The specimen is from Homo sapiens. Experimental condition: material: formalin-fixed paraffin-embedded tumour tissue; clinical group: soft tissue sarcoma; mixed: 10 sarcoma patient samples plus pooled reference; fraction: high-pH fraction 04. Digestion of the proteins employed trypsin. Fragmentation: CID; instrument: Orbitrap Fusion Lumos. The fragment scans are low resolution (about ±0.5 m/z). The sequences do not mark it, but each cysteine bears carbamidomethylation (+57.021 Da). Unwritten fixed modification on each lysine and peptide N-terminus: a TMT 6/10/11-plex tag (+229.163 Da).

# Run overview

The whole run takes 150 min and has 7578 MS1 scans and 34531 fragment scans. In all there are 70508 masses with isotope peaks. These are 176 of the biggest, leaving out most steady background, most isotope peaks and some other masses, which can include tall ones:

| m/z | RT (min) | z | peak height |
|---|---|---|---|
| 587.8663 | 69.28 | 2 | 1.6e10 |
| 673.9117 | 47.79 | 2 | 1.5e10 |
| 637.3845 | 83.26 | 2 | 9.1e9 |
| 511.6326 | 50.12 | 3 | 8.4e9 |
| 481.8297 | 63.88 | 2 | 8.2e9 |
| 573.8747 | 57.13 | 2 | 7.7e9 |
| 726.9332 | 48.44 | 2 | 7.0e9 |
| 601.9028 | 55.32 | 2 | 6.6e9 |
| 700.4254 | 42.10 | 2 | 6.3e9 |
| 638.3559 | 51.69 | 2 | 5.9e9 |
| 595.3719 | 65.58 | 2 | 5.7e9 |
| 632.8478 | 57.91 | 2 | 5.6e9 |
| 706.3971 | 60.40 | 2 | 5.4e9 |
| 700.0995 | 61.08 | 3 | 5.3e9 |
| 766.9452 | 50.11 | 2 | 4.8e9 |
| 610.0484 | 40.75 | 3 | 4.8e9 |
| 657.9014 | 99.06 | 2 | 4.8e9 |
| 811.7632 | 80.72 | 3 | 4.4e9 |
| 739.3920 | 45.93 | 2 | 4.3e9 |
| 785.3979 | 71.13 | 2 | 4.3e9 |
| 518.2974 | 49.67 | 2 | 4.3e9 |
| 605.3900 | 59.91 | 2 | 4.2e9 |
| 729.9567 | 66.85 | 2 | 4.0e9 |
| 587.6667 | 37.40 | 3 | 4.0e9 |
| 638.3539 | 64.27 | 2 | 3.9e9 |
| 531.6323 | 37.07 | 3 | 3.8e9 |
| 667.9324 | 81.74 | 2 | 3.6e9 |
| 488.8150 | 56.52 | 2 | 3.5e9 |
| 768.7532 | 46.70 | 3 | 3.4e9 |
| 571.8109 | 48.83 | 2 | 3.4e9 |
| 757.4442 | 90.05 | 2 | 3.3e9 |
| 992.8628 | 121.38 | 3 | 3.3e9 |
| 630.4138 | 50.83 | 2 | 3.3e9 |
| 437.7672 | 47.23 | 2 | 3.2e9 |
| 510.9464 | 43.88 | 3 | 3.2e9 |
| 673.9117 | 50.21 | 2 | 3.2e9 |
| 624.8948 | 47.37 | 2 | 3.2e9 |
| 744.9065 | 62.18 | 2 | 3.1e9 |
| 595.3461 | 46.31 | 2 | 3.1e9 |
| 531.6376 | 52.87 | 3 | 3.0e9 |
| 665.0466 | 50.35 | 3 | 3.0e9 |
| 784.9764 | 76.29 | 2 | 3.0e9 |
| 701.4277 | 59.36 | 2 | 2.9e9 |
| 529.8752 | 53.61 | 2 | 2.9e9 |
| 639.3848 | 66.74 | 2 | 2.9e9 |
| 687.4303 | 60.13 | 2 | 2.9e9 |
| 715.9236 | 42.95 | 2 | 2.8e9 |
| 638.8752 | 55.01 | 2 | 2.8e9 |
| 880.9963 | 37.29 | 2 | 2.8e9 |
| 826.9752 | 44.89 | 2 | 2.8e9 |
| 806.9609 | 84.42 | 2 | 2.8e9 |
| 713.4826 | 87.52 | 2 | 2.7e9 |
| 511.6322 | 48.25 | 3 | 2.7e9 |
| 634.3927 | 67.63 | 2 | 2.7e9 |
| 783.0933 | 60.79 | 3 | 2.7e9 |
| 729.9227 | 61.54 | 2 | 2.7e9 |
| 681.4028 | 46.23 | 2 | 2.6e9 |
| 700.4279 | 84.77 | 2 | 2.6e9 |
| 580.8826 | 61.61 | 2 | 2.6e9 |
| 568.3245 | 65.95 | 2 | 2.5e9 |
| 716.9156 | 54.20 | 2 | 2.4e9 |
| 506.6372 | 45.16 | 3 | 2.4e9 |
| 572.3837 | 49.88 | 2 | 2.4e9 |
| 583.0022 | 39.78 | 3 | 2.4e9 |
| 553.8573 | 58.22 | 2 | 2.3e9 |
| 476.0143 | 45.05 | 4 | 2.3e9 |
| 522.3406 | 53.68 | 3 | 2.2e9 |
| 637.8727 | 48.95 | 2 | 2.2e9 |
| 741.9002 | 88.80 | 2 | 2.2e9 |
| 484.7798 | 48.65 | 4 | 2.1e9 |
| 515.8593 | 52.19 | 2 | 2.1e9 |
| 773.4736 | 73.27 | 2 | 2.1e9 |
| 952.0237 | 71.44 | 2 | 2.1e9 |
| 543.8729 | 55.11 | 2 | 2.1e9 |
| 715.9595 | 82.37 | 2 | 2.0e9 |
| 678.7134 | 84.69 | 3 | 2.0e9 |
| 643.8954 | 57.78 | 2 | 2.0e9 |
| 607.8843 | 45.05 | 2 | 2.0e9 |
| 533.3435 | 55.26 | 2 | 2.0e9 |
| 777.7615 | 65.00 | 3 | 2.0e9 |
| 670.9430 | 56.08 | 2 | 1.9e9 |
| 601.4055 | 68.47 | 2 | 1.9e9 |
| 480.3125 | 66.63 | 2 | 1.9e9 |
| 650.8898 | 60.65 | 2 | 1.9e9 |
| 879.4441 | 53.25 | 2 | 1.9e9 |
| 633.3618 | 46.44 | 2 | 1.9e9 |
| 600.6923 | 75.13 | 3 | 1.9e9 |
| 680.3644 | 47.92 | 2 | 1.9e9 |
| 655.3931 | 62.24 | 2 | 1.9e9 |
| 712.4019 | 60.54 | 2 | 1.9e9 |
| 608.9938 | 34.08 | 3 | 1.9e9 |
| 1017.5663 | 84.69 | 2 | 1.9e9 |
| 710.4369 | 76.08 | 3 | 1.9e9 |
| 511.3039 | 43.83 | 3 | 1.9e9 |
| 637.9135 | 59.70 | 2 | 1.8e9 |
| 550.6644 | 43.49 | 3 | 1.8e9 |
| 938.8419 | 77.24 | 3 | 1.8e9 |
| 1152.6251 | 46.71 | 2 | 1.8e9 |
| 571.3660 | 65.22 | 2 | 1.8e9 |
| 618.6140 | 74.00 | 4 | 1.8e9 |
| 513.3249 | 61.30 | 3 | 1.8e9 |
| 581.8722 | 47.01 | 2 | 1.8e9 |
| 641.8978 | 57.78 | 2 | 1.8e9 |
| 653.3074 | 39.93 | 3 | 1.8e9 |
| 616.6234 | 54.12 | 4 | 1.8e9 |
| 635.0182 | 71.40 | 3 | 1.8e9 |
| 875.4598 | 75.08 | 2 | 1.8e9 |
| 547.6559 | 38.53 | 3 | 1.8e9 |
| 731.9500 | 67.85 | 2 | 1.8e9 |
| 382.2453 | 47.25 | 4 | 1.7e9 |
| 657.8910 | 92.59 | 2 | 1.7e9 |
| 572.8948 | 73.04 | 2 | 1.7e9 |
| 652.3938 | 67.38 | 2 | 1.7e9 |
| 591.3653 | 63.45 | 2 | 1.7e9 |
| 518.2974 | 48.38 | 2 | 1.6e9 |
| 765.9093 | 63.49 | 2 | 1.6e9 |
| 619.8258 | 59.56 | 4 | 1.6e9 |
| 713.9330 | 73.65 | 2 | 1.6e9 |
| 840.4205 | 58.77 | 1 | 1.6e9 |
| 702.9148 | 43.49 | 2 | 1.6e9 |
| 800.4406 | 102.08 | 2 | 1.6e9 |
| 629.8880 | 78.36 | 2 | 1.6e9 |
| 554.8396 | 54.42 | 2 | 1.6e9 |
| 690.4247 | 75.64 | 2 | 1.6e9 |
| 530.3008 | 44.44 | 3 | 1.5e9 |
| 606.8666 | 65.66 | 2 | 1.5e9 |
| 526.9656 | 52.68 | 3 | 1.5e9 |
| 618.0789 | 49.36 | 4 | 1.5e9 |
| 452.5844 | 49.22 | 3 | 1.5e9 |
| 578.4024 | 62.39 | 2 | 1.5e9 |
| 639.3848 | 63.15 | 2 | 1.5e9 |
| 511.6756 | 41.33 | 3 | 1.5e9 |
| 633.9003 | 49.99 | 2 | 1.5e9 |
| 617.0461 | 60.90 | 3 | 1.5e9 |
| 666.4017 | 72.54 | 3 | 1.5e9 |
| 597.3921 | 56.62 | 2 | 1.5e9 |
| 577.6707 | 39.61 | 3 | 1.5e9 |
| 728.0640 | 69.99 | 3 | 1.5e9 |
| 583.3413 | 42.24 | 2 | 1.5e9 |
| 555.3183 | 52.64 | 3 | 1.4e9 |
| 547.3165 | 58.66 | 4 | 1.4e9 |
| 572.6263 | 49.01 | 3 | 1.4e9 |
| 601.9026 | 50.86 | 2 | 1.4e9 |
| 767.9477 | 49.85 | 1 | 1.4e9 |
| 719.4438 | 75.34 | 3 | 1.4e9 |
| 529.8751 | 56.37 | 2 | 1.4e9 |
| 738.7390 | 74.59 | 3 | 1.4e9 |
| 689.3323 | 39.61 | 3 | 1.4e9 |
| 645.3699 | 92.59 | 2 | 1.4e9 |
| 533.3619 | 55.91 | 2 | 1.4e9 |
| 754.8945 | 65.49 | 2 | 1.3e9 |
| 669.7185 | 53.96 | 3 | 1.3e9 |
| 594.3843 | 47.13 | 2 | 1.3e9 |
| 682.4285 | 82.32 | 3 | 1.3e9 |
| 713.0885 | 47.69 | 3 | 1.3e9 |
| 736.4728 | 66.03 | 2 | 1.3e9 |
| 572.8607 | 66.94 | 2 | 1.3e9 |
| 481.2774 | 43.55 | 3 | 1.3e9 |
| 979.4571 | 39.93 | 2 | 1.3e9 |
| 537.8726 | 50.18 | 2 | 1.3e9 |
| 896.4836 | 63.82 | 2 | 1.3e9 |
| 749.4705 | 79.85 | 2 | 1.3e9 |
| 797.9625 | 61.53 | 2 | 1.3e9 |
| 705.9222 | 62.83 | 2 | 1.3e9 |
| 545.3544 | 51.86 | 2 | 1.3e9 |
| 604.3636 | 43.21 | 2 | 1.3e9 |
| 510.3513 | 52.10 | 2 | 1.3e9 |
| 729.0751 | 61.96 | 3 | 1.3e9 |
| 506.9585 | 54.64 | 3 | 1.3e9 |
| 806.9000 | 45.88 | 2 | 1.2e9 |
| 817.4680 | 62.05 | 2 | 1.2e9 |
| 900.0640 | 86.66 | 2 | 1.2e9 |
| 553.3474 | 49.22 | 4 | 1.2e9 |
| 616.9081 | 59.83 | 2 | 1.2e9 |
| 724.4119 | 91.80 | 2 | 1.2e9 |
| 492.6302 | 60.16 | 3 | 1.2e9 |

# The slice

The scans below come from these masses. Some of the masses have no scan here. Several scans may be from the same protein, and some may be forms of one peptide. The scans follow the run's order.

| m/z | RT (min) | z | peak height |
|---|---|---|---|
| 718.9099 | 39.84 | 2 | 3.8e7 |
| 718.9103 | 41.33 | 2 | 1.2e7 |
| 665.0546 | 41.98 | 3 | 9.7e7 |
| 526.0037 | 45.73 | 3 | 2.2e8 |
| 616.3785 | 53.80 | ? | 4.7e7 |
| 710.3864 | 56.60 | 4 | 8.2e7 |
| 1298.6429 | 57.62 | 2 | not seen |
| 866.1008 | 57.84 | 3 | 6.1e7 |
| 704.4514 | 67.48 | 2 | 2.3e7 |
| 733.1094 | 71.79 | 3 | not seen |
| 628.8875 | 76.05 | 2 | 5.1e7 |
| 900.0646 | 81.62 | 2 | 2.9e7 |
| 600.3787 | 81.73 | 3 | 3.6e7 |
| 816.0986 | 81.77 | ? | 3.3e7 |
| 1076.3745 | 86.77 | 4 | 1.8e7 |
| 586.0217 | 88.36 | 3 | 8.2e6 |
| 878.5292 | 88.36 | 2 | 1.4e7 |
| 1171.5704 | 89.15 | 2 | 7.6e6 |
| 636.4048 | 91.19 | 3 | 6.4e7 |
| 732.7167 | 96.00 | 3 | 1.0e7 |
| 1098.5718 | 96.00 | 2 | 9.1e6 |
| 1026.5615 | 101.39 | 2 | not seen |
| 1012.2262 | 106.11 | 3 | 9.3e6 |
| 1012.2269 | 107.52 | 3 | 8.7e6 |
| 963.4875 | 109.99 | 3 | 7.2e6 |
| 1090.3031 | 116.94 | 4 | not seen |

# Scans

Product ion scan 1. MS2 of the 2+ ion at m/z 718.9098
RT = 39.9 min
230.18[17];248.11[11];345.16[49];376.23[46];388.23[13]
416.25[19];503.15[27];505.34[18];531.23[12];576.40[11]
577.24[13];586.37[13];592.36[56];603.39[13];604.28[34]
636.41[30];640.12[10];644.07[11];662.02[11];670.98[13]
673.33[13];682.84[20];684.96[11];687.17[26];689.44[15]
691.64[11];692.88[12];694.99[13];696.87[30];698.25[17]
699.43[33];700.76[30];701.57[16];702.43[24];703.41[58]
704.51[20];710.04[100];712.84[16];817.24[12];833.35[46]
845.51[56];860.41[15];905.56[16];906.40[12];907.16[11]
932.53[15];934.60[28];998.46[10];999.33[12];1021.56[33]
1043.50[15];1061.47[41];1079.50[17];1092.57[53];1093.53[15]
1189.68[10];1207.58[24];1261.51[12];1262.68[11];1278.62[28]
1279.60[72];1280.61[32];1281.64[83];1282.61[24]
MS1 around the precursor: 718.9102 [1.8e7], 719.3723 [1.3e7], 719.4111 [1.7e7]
What each peak is: 376.23 y1; 505.34 y2; 592.36 y3; 833.35 y5; 934.60 y6; 1021.56 y7; 1092.57 y8; 345.16 b1; 416.25 b2; 503.15 b3; 604.28 b4; 845.51 b6; 932.53 b7; 1061.47 b8; 699.43 b5-H2O; 1043.50 b8-H2O; 388.23 a2; 710.04 precursor-H2O++; 1093.53 y8 isotope
Candidate peptides:
  DASTLQSQ[Deamidated]K [high]

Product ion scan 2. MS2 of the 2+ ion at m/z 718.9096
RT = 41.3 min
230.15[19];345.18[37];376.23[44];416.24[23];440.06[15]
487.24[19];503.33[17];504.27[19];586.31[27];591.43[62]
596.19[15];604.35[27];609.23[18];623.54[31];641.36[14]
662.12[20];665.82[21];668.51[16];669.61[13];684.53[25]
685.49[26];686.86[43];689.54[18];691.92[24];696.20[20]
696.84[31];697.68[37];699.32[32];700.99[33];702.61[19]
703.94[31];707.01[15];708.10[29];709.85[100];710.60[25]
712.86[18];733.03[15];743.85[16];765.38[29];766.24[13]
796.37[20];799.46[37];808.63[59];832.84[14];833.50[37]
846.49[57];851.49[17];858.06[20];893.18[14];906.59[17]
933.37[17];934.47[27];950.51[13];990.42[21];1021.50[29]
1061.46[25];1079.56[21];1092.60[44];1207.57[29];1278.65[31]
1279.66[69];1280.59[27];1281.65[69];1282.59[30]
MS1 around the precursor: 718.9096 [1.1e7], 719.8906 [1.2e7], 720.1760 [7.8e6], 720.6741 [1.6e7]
The same precursor as scan 1. A modification may sit on another residue here, which would move the fragments between the two sites. Recurring here: scan 1's b3, b4, b8, y1, y5, y6, y7 and y8.
What each peak is: 376.23 y1; 504.27 y2; 591.43 y3; 833.50 y5; 934.47 y6; 1021.50 y7; 1092.60 y8; 345.18 b1; 416.24 b2; 503.33 b3; 604.35 b4; 846.49 b6; 933.37 b7; 1061.46 b8; 586.31 b4-H2O; 709.85 precursor-H2O++
Candidate peptides:
  DASTLQ[Deamidated]SQK [high]

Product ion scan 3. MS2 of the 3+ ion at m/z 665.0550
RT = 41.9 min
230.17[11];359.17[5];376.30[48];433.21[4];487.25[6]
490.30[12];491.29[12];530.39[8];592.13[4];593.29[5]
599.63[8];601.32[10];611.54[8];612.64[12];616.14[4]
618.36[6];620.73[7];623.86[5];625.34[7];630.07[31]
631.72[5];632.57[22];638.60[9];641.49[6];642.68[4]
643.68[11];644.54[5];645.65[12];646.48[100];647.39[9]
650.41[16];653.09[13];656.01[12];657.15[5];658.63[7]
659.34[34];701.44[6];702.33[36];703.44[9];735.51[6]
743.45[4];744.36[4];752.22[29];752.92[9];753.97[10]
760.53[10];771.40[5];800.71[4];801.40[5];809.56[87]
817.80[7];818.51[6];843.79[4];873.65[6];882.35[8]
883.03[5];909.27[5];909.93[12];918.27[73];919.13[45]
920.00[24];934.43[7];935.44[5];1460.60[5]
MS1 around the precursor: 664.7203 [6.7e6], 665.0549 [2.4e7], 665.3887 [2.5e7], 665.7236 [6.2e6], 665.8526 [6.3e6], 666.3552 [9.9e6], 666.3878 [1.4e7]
What each peak is: 376.30 y1; 491.29 y2; 702.33 y4; 530.39 y5++; 753.97 y9++; 359.17 b1; 487.25 b2; 771.40 b5; 934.43 b6; 646.48 b7++; 752.22 b9++; 809.56 b10++; 659.34 precursor-H2O+++; 703.44 y4 isotope; 935.44 b6 isotope
Candidate peptides:
  EQGNIYKPNN[Deamidated]K [low]
  EQGNIYKPN[Deamidated]NK [very low]

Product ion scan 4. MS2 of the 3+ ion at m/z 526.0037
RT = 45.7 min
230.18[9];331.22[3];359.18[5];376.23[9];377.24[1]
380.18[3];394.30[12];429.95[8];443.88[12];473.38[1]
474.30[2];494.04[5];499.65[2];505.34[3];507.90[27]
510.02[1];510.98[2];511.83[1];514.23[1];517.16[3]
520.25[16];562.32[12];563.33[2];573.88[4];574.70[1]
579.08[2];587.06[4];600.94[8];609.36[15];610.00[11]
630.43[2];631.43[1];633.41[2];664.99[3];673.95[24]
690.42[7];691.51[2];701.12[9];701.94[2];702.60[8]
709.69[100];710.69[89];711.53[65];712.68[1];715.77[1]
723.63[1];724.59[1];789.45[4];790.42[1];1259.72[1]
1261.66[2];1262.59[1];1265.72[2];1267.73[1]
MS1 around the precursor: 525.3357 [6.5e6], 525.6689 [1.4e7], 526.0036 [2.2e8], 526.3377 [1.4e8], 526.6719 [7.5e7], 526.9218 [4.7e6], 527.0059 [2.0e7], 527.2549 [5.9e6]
What each peak is: 376.23 y1; 562.32 y2; 690.42 y3; 789.45 y4; 573.88 y5++; 609.36 y6++; 394.30 b3++; 443.88 b4++; 507.90 b5++; 331.22 a1; 520.25 precursor-H2O+++; 377.24 y1 isotope; 563.33 y2 isotope; 691.51 y3 isotope; 790.42 y4 isotope
Candidate peptides:
  EAKVQWK [high]

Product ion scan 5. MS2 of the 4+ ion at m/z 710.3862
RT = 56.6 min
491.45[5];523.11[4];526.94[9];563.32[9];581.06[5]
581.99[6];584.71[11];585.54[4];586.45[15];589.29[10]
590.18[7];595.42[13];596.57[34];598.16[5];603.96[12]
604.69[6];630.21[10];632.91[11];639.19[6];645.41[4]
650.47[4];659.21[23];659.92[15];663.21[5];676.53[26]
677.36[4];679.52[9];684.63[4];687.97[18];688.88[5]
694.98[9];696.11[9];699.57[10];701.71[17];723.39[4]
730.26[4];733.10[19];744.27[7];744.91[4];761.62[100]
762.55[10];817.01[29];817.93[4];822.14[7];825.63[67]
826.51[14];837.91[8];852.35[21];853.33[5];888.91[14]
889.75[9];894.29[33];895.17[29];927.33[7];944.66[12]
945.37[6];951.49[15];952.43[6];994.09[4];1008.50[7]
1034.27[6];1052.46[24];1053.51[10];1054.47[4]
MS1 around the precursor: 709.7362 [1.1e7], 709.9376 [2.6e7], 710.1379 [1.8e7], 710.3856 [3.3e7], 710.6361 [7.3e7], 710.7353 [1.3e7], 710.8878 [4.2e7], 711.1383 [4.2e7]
What each peak is: 523.11 y4; 589.29 y8++; 632.91 y9++; 676.53 y10++; 733.10 y11++; 761.62 y12++; 825.63 y13++; 894.29 y14++; 596.57 y14+++; 944.66 y15++; 630.21 y15+++; 994.09 y16++; 563.32 b3; 723.39 b4; 852.35 b5; 951.49 b6; 1052.46 b7; 595.42 b8++; 659.21 b9++; 687.97 b10++; 853.33 b5 isotope; 952.43 b6 isotope; 1053.51 b7 isotope
Candidate peptides:
  VYACEVTHQGLSSPVTKSFNR [high]

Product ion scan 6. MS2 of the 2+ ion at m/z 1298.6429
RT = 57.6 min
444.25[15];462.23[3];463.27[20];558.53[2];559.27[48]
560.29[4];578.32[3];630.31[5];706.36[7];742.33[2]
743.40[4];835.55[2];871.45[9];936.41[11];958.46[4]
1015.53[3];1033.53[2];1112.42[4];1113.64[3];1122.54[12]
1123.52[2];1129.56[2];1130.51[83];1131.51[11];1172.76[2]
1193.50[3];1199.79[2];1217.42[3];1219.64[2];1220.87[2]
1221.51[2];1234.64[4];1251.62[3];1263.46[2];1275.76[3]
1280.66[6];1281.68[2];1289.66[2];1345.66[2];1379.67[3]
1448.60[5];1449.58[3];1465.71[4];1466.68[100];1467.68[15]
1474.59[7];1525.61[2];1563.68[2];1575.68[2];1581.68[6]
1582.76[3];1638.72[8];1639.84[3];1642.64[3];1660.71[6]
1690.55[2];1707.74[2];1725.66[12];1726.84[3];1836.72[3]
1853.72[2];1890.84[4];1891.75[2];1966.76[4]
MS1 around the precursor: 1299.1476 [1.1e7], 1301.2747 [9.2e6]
What each peak is: 463.27 y2; 578.32 y3; 706.36 y4; 936.41 y6; 1122.54 y8; 1251.62 y9; 1379.67 y10; 1466.68 y11; 1581.68 y12; 1638.72 y13; 1725.66 y14; 1853.72 y15; 1966.76 y16; 444.25 b2; 559.27 b3; 630.31 b4; 743.40 b5; 871.45 b6; 958.46 b7; 1015.53 b8; 1130.51 b9; 1217.42 b10; 1345.66 b11; 1474.59 b12; 1660.71 b14; 1890.84 b16; 1234.64 y9-NH3; 1448.60 y11-H2O; 1563.68 y12-H2O; 1707.74 y14-H2O; 1836.72 y15-NH3; 1112.42 b9-H2O; 1642.64 b14-H2O; 1123.52 y8 isotope; 1131.51 b9 isotope; 1467.68 y11 isotope; 1582.76 y12 isotope; 1639.84 y13 isotope; 1726.84 y14 isotope; 1891.75 b16 isotope
Candidate peptides:
  VDN[Deamidated]ALQSGN[Deamidated]SQESVTEQDSK [high]

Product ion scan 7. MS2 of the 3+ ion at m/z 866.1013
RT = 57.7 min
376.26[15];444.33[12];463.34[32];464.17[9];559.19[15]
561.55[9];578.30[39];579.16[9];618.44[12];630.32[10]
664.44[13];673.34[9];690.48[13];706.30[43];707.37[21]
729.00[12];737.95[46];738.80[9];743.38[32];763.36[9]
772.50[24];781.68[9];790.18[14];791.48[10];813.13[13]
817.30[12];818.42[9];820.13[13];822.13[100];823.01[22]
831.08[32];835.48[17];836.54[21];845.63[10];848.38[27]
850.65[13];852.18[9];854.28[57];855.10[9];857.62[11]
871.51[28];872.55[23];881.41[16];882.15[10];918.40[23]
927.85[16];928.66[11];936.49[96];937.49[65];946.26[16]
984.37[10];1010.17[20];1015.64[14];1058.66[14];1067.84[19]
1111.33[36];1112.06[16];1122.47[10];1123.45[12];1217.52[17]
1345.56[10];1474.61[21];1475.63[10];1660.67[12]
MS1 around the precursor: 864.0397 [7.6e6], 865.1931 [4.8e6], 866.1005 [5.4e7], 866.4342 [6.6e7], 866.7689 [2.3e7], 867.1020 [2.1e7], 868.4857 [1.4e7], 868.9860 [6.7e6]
Same neutral mass as scan 6, at another charge and at about the same time. The peaks in common include that scan's b11, b12, b14, y2, y3, y4, y6 and y8.
What each peak is: 376.26 y1; 463.34 y2; 578.30 y3; 706.30 y4; 835.48 y5; 936.49 y6; 1122.47 y8; 690.48 y10++; 791.48 y12++; 820.13 y13++; 927.85 y15++; 984.37 y16++; 444.33 b2; 559.19 b3; 630.32 b4; 743.38 b5; 871.51 b6; 1015.64 b8; 1217.52 b10; 1345.56 b11; 673.34 b11++; 1474.61 b12; 737.95 b12++; 781.68 b13++; 1660.67 b14; 831.08 b14++; 881.41 b15++; 946.26 b16++; 1010.17 b17++; 1111.33 b19++; 817.30 y5-H2O; 664.44 b11-H2O++; 729.00 b12-H2O++; 772.50 b13-H2O++; 822.13 b14-H2O++; 1058.66 b18-H2O++; 854.28 y14-H2O++ or b6-NH3; 918.40 y6-H2O or y15-H2O++; 1067.84 b18++ or y18-H2O++; 464.17 y2 isotope; 579.16 y3 isotope; 707.37 y4 isotope; 937.49 y6 isotope; 1475.63 b12 isotope
Candidate peptides:
  VDN[Deamidated]ALQSGN[Deamidated]SQESVTEQDSK [fairly high]
  VDN[Deamidated]ALQSGNSQ[Deamidated]ESVTEQDSK [very low]

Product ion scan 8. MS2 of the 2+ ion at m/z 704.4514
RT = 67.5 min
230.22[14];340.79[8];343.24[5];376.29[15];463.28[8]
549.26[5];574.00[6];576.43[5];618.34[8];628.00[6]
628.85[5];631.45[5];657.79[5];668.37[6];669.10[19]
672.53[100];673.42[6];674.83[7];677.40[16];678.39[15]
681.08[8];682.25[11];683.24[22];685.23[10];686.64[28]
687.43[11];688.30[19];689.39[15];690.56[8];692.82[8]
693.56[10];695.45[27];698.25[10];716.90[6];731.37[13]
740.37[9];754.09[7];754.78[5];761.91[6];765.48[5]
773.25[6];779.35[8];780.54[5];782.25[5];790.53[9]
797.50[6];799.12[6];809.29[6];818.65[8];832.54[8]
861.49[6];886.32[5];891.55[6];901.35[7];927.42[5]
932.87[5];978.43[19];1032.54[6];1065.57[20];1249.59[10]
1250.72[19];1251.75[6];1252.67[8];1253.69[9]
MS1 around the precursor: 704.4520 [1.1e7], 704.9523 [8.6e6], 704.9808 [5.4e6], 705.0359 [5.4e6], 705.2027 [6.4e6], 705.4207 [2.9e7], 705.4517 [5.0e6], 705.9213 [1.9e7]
What each peak is: 376.29 y1; 463.28 y2; 576.43 y3; 677.40 y4; 790.53 y5; 891.55 y6; 978.43 y7; 1065.57 y8; 343.24 b1; 618.34 b4; 731.37 b5; 832.54 b6; 1032.54 b8; 695.45 precursor-H2O++
Candidate peptides:
  LSSTLTLSK [high]

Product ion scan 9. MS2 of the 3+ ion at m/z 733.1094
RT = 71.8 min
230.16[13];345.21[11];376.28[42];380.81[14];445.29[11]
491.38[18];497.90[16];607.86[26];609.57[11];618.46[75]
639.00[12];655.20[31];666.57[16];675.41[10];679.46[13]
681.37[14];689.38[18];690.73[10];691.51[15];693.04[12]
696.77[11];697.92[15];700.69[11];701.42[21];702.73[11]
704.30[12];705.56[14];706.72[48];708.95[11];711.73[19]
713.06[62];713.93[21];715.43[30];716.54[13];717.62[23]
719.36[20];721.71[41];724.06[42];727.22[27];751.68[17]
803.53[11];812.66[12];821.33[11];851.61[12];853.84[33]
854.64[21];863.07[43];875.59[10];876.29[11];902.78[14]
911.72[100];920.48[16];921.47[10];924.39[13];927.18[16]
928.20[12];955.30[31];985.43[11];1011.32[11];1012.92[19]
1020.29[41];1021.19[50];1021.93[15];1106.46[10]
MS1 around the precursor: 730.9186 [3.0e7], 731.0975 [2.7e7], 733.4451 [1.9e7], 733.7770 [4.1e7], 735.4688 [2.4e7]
What each peak is: 376.28 y1; 491.38 y2; 380.81 y4++; 445.29 y5++; 679.46 y9++; 927.18 y13++; 618.46 y13+++; 345.21 b1; 655.20 b9++; 719.36 b10++; 853.84 b12++; 911.72 b13++; 727.22 precursor-H2O+++
Candidate peptides:
  DILLRPELEELRN[Deamidated]K [very low]

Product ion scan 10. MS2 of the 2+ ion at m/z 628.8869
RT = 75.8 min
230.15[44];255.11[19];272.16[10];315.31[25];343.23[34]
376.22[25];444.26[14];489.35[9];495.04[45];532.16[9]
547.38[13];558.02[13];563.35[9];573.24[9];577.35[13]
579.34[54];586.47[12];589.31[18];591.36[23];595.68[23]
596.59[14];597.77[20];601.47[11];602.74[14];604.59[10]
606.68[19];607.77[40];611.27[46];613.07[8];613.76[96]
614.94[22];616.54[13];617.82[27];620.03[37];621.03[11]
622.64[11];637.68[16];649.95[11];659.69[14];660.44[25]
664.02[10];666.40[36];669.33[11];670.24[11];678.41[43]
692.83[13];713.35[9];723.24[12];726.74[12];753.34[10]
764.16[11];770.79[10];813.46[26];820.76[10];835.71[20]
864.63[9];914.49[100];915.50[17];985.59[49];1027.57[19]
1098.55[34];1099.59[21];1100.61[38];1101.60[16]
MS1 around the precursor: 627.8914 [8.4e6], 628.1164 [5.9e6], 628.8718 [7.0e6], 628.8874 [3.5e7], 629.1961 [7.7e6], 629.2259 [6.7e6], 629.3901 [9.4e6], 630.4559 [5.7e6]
What each peak is: 272.16 y2; 579.34 y5; 666.40 y6; 813.46 y7; 914.49 y8; 343.23 b1; 444.26 b2; 591.36 b3; 678.41 b4; 985.59 b7; 255.11 y2-NH3; 660.44 b4-H2O; 315.31 a1; 563.35 a3; 620.03 precursor-H2O++; 915.50 y8 isotope
Candidate peptides:
  ITFSPPLPR [high]

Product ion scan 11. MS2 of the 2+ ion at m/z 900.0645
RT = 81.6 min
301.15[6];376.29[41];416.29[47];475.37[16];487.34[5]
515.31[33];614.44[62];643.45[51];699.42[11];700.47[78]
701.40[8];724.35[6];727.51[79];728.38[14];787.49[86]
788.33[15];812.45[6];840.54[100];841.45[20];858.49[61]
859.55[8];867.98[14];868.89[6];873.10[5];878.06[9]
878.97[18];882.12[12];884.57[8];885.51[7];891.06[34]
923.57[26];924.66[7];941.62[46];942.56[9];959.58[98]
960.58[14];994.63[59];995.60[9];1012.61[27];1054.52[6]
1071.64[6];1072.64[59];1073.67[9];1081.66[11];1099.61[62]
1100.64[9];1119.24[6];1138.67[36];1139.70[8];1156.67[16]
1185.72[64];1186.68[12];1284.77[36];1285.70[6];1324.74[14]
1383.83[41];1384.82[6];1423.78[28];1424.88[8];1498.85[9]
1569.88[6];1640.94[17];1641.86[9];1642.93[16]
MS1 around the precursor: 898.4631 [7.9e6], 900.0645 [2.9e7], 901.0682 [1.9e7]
What each peak is: 376.29 y1; 475.37 y2; 643.45 y4; 700.47 y5; 787.49 y6; 858.49 y7; 959.58 y8; 1072.64 y9; 1185.72 y10; 1284.77 y11; 1383.83 y12; 1498.85 y13; 301.15 b1; 416.29 b2; 515.31 b3; 614.44 b4; 727.51 b5; 840.54 b6; 941.62 b7; 1012.61 b8; 1099.61 b9; 1156.67 b10; 1324.74 b12; 1423.78 b13; 1054.52 y9-H2O; 923.57 b7-H2O; 994.63 b8-H2O; 1081.66 b9-H2O; 1138.67 b10-H2O; 487.34 a3; 699.42 a5; 812.45 a6; 1071.64 a9; 891.06 precursor-H2O++; 701.40 y5 isotope; 728.38 b5 isotope; 788.33 y6 isotope; 859.55 y7 isotope; 924.66 b7-H2O isotope; 960.58 y8 isotope; 995.60 b8-H2O isotope; 1073.67 y9 isotope; 1100.64 b9 isotope; 1139.70 b10-H2O isotope; 1186.68 y10 isotope; 1285.70 y11 isotope; 1384.82 y12 isotope; 1424.88 b13 isotope
Candidate peptides:
  ADVVLLTASGPAVK [high]

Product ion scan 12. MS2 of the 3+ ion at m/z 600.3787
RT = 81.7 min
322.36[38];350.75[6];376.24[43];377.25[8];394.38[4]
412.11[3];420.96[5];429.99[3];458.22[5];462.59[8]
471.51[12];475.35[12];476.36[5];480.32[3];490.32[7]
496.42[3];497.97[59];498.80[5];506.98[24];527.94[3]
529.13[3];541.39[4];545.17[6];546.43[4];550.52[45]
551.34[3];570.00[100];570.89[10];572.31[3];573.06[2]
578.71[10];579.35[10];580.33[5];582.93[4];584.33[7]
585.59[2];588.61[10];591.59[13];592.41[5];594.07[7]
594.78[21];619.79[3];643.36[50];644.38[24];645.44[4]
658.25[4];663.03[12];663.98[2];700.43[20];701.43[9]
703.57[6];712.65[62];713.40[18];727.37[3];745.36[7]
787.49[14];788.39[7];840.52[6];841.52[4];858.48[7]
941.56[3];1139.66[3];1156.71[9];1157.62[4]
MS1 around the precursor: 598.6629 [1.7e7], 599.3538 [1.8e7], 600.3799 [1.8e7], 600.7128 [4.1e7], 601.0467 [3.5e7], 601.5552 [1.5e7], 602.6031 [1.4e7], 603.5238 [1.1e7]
The same neutral mass as scan 11, in a different charge state and at about the same time. Shared peaks include that scan's b7, b10, y1, y2, y4, y5, y6 and y7.
What each peak is: 376.24 y1; 475.35 y2; 546.43 y3; 643.36 y4; 322.36 y4++; 700.43 y5; 350.75 y5++; 787.49 y6; 858.48 y7; 429.99 y7++; 480.32 y8++; 727.37 b5; 840.52 b6; 941.56 b7; 506.98 b8++; 550.52 b9++; 1156.71 b10; 578.71 b10++; 663.03 b12++; 712.65 b13++; 497.97 b8-H2O++; 570.00 b10-H2O++; 471.51 b7++ or y8-H2O++; 377.25 y1 isotope; 476.36 y2 isotope; 644.38 y4 isotope; 701.43 y5 isotope; 788.39 y6 isotope; 1157.62 b10 isotope
Candidate peptides:
  ADVVLLTASGPAVK [high]

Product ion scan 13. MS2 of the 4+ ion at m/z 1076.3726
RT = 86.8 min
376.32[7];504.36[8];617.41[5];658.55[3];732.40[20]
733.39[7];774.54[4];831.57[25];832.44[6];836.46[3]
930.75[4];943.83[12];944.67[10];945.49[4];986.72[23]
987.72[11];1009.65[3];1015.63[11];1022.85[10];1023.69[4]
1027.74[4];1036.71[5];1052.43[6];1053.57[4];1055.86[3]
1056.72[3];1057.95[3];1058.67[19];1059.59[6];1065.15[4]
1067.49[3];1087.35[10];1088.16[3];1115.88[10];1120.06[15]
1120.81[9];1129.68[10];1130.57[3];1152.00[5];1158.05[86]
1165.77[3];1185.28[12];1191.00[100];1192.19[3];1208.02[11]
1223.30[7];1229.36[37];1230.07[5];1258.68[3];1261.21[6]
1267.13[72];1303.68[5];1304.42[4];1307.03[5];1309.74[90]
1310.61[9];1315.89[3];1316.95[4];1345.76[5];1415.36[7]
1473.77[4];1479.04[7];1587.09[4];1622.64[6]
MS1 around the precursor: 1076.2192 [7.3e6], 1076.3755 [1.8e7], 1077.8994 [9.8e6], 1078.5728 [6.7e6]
What each peak is: 376.32 y1; 504.36 y2; 617.41 y3; 732.40 y4; 831.57 y5; 944.67 y6; 1058.67 y7; 1129.68 y8; 1258.68 y9; 1345.76 y10; 1473.77 y12; 1036.71 y18++; 1065.15 y19++; 774.54 b10++; 930.75 b13++; 1022.85 b15++; 1087.35 b16++; 1115.88 b17++; 1208.02 b19++; 1307.03 b21++; 943.83 b23+++; 1479.04 b25++; 1015.63 b26+++; 1587.09 b27++; 1622.64 b28++; 1120.06 b29+++; 1158.05 b30+++; 1191.00 b31+++; 1229.36 b32+++; 1267.13 b33+++; 1309.74 b34+++; 1315.89 b8-H2O; 1316.95 b8-NH3; 733.39 y4 isotope; 832.44 y5 isotope; 945.49 y6 isotope; 1059.59 y7 isotope; 1130.57 y8 isotope
Candidate peptides:
  RKPVLPALTINPTIAEGPSPTSEGASEANLVDLQK as its M+1 isotope [medium]
  RKPVLPALTIN[Deamidated]PTIAEGPSPTSEGASEANLVDLQK [very low]

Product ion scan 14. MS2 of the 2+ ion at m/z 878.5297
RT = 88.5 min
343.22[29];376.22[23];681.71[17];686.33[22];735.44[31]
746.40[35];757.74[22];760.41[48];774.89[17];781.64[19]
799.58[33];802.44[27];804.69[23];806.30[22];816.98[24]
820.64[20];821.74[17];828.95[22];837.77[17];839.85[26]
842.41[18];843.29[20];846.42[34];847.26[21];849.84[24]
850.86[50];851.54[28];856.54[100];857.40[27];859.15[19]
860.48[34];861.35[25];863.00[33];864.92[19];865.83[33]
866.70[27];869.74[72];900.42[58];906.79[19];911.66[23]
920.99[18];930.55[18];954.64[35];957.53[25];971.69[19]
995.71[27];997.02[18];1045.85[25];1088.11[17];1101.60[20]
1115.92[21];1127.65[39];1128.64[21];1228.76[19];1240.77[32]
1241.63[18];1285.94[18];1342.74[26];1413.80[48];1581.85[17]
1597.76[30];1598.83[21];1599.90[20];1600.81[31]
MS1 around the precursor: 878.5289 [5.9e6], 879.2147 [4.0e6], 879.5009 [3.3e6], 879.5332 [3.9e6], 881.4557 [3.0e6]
What each peak is: 856.54 y7; 957.53 y8; 1127.65 y10; 1228.76 y11; 1342.74 y13; 1413.80 y14; 343.22 b1; 686.33 b6; 799.58 b7; 900.42 b8; 1128.64 b10; 1581.85 b14; 869.74 precursor-H2O++; 857.40 y7 isotope
Candidate peptides:
  IAGGTGITPMLQVIR [high]

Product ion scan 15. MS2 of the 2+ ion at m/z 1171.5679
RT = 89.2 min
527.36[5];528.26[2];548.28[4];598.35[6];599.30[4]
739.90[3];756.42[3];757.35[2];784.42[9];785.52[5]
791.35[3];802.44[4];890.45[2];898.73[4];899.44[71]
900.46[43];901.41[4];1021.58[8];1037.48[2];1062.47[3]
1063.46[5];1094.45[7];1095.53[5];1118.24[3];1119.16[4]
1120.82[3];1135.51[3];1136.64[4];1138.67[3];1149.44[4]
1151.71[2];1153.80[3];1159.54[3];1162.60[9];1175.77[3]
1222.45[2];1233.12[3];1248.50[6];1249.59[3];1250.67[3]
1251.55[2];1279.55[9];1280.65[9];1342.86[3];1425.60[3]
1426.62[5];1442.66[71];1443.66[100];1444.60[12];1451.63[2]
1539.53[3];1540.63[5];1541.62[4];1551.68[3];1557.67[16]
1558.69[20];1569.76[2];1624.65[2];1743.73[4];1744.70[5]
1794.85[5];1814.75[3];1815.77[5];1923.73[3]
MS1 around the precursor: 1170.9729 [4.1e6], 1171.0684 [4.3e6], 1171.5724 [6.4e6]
What each peak is: 548.28 y4; 791.35 y6; 890.45 y7; 1037.48 y8; 1094.45 y9; 1280.65 y11; 1443.66 y12; 1558.69 y13; 1744.70 y14; 1815.77 y15; 1021.58 y17++; 527.36 b3; 598.35 b4; 784.42 b5; 899.44 b6; 1062.47 b7; 1248.50 b9; 1551.68 b12; 1794.85 b14; 1923.73 b15; 1425.60 y12-H2O; 1426.62 y12-NH3; 1540.63 y13-H2O; 756.42 a5; 1162.60 precursor-H2O++; 528.26 b3 isotope; 785.52 b5 isotope; 900.46 b6 isotope; 1095.53 y9 isotope; 1249.59 b9 isotope; 1444.60 y12 isotope
Candidate peptides:
  APEAWDYGQ[Deamidated]GFVNEEMIR [medium]

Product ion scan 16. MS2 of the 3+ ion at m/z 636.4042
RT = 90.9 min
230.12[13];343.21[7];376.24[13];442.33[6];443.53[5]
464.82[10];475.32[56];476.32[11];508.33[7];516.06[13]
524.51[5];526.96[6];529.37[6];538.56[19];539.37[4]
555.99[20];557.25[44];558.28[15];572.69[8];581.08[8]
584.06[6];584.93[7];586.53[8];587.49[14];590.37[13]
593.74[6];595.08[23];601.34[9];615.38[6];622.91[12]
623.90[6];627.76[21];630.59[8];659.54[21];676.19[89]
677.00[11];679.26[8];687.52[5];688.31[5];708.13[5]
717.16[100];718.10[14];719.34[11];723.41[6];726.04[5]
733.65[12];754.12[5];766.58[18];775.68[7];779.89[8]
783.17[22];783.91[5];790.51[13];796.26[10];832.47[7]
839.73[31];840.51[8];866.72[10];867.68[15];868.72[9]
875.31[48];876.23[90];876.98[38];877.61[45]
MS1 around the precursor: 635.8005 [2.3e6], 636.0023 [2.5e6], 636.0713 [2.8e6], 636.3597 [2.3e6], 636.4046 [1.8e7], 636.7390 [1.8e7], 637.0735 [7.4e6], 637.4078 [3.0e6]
What each peak is: none
Candidate peptides: no confident match

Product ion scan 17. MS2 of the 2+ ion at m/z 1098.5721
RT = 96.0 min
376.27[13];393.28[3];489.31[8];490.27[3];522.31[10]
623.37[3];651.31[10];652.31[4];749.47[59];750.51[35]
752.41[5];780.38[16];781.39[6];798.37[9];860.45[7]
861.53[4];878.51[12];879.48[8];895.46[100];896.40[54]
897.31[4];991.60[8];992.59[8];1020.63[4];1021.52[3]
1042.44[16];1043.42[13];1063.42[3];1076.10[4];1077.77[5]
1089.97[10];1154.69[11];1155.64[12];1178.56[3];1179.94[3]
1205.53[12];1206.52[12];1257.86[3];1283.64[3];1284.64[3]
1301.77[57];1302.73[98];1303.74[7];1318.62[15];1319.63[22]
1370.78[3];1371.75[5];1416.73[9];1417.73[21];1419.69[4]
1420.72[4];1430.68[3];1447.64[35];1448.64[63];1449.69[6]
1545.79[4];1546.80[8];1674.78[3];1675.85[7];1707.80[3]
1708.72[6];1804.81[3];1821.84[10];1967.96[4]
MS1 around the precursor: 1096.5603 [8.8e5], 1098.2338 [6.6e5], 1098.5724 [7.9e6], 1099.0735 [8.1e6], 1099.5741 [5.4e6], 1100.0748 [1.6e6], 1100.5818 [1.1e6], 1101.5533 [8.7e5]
What each peak is: 376.27 y1; 489.31 y2; 749.47 y4; 878.51 y5; 991.60 y6; 1154.69 y7; 1301.77 y8; 1416.73 y9; 1545.79 y10; 1674.78 y11; 393.28 b1; 522.31 b2; 651.31 b3; 780.38 b4; 895.46 b5; 1042.44 b6; 1205.53 b7; 1318.62 b8; 1447.64 b9; 1707.80 b11; 860.45 y5-H2O; 1283.64 y8-H2O; 1430.68 b9-NH3; 623.37 a3; 752.41 a4; 1419.69 a9; 490.27 y2 isotope; 750.51 y4 isotope; 781.39 b4 isotope; 879.48 y5 isotope; 896.40 b5 isotope; 1043.42 b6 isotope
Candidate peptides:
  YEEEN[Deamidated]FYLEPYLK [high]

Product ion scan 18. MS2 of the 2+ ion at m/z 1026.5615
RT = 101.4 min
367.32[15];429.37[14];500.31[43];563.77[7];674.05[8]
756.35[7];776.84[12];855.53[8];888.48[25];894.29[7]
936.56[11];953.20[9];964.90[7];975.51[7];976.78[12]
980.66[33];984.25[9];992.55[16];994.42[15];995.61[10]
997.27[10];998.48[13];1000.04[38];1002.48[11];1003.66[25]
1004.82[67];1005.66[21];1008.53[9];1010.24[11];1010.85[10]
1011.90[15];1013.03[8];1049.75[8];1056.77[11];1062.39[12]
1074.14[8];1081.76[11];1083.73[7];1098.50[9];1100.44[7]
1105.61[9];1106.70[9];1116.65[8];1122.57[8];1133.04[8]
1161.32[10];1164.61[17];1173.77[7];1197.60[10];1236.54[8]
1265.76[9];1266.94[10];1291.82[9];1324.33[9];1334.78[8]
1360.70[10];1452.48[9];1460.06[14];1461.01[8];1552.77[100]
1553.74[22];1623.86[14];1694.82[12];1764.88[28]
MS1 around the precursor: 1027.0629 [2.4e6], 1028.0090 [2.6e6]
What each peak is: 888.48 y7; 1116.65 y9; 1552.77 y13; 776.84 y13++; 1623.86 y14; 1694.82 y15; 429.37 b2; 500.31 b3; 936.56 b7; 1049.75 b8; 1164.61 b9; 1334.78 b11; 1764.88 b14; 1553.74 y13 isotope
Candidate peptides:
  QAAPPIELDAVWEDIR [high]

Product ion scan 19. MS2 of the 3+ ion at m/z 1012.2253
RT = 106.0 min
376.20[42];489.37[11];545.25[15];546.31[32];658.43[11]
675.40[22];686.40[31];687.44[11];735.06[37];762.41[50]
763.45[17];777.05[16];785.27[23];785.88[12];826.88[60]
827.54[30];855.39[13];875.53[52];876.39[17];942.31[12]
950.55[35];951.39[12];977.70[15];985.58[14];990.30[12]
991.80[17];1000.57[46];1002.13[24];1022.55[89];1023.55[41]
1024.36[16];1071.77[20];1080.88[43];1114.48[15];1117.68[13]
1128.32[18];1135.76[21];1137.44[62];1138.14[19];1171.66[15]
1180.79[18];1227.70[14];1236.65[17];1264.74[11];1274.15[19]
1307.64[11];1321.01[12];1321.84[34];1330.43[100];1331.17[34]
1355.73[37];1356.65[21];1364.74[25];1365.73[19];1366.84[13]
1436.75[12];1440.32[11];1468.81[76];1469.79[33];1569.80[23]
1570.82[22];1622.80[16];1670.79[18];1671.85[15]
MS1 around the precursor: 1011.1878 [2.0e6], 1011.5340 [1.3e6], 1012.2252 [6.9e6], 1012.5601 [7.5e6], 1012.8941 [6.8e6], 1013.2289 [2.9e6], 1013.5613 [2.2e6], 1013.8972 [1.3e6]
What each peak is: 376.20 y1; 489.37 y2; 546.31 y3; 675.40 y4; 762.41 y5; 875.53 y6; 1022.55 y7; 1135.76 y8; 1307.64 y10; 1364.74 y11; 686.40 b4; 985.58 b7; 1114.48 b8; 1227.70 b9; 1355.73 b10; 1468.81 b11; 735.06 b11++; 1569.80 b12; 785.27 b12++; 1670.79 b13; 950.55 b16++; 1080.88 b18++; 1137.44 b19++; 1180.79 b20++; 1330.43 b23++; 826.88 b13-H2O++; 855.39 b14-H2O++; 1071.77 b18-H2O++; 1128.32 b19-H2O++; 1171.66 b20-H2O++; 1264.74 b22-H2O++; 658.43 a4 or y4-NH3; 1117.68 y8-H2O or y19-H2O++; 687.44 b4 isotope; 763.45 y5 isotope; 876.39 y6 isotope; 1023.55 y7 isotope; 1356.65 b10 isotope; 1365.73 y11 isotope; 1469.79 b11 isotope; 1570.82 b12 isotope; 1671.85 b13 isotope
Candidate peptides:
  TLNQPDSQ[Deamidated]LQLTTGN[Deamidated]GLFLSEGLK [low]
  TLN[Deamidated]QPDSQLQLTTGN[Deamidated]GLFLSEGLK [very low]
  TLNQ[Deamidated]PDSQLQLTTGN[Deamidated]GLFLSEGLK [very low]

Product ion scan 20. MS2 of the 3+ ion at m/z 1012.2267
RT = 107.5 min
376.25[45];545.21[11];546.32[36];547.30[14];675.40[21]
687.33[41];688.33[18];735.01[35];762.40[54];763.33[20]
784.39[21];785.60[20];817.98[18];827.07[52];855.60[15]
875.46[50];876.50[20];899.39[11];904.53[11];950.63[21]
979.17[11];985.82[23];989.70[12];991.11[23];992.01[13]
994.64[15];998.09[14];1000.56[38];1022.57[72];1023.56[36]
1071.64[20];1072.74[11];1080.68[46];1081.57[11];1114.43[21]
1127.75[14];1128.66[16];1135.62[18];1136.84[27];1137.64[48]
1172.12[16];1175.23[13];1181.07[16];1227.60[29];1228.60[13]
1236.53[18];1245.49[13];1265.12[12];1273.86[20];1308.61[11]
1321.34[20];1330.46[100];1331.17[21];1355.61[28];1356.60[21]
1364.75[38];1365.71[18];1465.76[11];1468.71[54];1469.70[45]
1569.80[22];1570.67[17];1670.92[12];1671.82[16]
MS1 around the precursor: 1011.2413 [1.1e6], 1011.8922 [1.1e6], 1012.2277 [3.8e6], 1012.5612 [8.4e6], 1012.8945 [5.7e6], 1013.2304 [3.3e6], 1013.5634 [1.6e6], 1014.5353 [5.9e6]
What each peak is: 376.25 y1; 546.32 y3; 675.40 y4; 762.40 y5; 875.46 y6; 1022.57 y7; 1135.62 y8; 1364.75 y11; 1465.76 y12; 904.53 y15++; 687.33 b4; 784.39 b5; 899.39 b6; 1114.43 b8; 1227.60 b9; 1355.61 b10; 1468.71 b11; 735.01 b11++; 1569.80 b12; 1670.92 b13; 950.63 b16++; 1080.68 b18++; 1181.07 b20++; 1245.49 b21++; 1273.86 b22++; 1330.46 b23++; 827.07 b13-H2O++; 855.60 b14-H2O++; 998.09 b17-H2O++; 1071.64 b18-H2O++; 1321.34 b23-H2O++; 547.30 y3 isotope; 688.33 b4 isotope; 763.33 y5 isotope; 876.50 y6 isotope; 1023.56 y7 isotope; 1228.60 b9 isotope; 1356.60 b10 isotope; 1365.71 y11 isotope; 1469.70 b11 isotope; 1570.67 b12 isotope
Candidate peptides:
  TLN[Deamidated]QPDSQLQLTTGN[Deamidated]GLFLSEGLK [medium]
  TLNQ[Deamidated]PDSQLQLTTGN[Deamidated]GLFLSEGLK [very low]

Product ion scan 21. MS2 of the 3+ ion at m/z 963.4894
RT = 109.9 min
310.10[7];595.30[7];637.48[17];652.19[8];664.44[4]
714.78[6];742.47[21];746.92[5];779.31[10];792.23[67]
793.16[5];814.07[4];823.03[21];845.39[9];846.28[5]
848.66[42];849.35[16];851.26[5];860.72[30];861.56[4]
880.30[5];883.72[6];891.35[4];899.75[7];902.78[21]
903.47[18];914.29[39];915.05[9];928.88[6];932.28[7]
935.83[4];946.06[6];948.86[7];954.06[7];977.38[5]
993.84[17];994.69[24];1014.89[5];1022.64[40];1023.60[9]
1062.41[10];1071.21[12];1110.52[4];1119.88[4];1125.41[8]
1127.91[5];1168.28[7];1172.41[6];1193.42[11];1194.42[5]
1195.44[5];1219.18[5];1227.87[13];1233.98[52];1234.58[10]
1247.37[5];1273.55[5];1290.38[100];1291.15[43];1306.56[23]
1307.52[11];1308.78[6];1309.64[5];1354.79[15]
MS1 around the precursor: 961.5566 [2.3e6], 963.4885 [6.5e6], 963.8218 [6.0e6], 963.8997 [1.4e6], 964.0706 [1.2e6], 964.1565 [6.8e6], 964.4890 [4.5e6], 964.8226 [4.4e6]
What each peak is: 310.10 y2; 845.39 y7; 1062.41 y9; 1193.42 y10; 1306.56 y11; 595.30 b3; 1273.55 b9; 637.48 b9++; 742.47 b11++; 792.23 b12++; 848.66 b13++; 914.29 b14++; 993.84 b15++; 1022.64 b16++; 1071.21 b17++; 1168.28 b19++; 1233.98 b20++; 1290.38 b21++; 1110.52 b18-H2O++; 846.28 y7 isotope; 1194.42 y10 isotope; 1307.52 y11 isotope
Candidate peptides:
  DHLPPPEEEPLVLMCGPPPMIQY [high]

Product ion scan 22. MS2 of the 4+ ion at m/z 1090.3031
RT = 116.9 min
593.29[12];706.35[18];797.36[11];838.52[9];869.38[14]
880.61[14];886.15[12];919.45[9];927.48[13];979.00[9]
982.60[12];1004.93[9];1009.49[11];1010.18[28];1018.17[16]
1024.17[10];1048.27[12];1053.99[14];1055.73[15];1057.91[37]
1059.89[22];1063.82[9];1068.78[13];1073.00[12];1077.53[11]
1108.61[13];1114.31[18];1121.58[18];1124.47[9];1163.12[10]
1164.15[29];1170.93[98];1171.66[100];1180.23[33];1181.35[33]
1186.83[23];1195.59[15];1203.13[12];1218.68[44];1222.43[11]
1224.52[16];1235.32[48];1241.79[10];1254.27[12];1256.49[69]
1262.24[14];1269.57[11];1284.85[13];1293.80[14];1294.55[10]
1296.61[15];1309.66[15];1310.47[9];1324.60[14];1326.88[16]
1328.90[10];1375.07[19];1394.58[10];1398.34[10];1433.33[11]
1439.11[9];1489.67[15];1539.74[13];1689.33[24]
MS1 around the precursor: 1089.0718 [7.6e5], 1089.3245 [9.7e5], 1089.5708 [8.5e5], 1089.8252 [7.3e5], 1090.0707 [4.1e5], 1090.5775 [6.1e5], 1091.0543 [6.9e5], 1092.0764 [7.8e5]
What each peak is: 593.29 y3; 706.35 y4; 869.38 y5; 982.60 y6; 1009.49 y15++; 1171.66 y29+++; 1057.91 b17++; 1170.93 b19++; 1539.74 b11 or y25++
Candidate peptides:
  NM[Oxidation]QEPIALHEMDTSN[Deamidated]GVLLPFYDPDTSIIYLCGK as its M+1 isotope [medium]
  N[Deamidated]M[Oxidation]QEPIALHEMDTSNGVLLPFYDPDTSIIYLCGK as its M+1 isotope [very low]

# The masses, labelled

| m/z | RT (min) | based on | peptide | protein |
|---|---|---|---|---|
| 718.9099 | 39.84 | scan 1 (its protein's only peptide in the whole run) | DASTLQSQ[Deamidated]K | HMGN4 (rests on one peptide) |
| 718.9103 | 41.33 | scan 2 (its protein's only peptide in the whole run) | DASTLQ[Deamidated]SQK | HMGN4 (rests on one peptide) |
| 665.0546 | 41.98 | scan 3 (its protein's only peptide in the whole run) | EQGNIYKPNN[Deamidated]K (site uncertain) | CAV1 (rests on one peptide) |
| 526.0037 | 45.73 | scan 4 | EAKVQWK | IGKC (or a close relative) |
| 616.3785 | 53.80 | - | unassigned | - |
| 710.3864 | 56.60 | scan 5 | VYACEVTHQGLSSPVTKSFNR | IGKC (or a close relative) |
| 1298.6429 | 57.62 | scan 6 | VDN[Deamidated]ALQSGN[Deamidated]SQESVTEQDSK | IGKC (or a close relative) |
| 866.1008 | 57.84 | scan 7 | VDN[Deamidated]ALQSGN[Deamidated]SQESVTEQDSK (site uncertain) | IGKC (or a close relative) |
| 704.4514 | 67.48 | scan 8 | LSSTLTLSK | IGKC (or a close relative) |
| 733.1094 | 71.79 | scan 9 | DILLRPELEELRN[Deamidated]K (only a guess) | CYB5R3, if the peptide is right |
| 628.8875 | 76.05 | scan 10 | ITFSPPLPR | IL4I1 |
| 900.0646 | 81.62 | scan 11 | ADVVLLTASGPAVK | IL4I1 |
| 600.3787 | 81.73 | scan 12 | ADVVLLTASGPAVK | IL4I1 |
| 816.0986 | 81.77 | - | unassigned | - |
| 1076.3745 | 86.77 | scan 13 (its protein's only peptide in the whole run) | RKPVLPALTINPTIAEGPSPTSEGASEANLVDLQK as its M+1 isotope (modification uncertain) | MAP2K2 (rests on one peptide) |
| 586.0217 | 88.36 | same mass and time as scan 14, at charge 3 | IAGGTGITPMLQVIR | CYB5R3 |
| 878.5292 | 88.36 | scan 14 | IAGGTGITPMLQVIR | CYB5R3 |
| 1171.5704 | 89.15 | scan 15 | APEAWDYGQ[Deamidated]GFVNEEMIR (uncertain) | CYB5R3, if the peptide is right |
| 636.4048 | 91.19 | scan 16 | unassigned | - |
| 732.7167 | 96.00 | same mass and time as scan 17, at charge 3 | YEEEN[Deamidated]FYLEPYLK | UQCRB |
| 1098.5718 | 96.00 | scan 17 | YEEEN[Deamidated]FYLEPYLK | UQCRB |
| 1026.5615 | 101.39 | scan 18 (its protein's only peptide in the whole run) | QAAPPIELDAVWEDIR | PRPF40A (rests on one peptide) |
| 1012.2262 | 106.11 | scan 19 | TLNQPDSQ[Deamidated]LQLTTGN[Deamidated]GLFLSEGLK (site uncertain) | SERPINA1 |
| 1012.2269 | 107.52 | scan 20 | TLN[Deamidated]QPDSQLQLTTGN[Deamidated]GLFLSEGLK (site uncertain) | SERPINA1 |
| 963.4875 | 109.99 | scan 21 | DHLPPPEEEPLVLMCGPPPMIQY | CYB5R3 |
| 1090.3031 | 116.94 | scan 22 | NM[Oxidation]QEPIALHEMDTSN[Deamidated]GVLLPFYDPDTSIIYLCGK as its M+1 isotope (uncertain) | CORO1C, if the peptide is right |

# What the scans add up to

- Scans 4, 5, 6, 7 and 8: 4 peptides of Immunoglobulin kappa constant (IGKC, P01834). These scans cover residues 36-62, 68-76 and 84-104 of its 107 residues. Each could also come from a close relative.
- Scans 10, 11 and 12: 2 peptides of L-amino-acid oxidase (IL4I1, Q96RQ9). These scans cover residues 315-328 and 330-338 of its 567 residues.
- Scans 14 and 21: 2 peptides of NADH-cytochrome b5 reductase 3 (CYB5R3, P00387). These scans cover residues 178-192 and 260-282 of its 301 residues. Scans 9 and 15 may belong here too.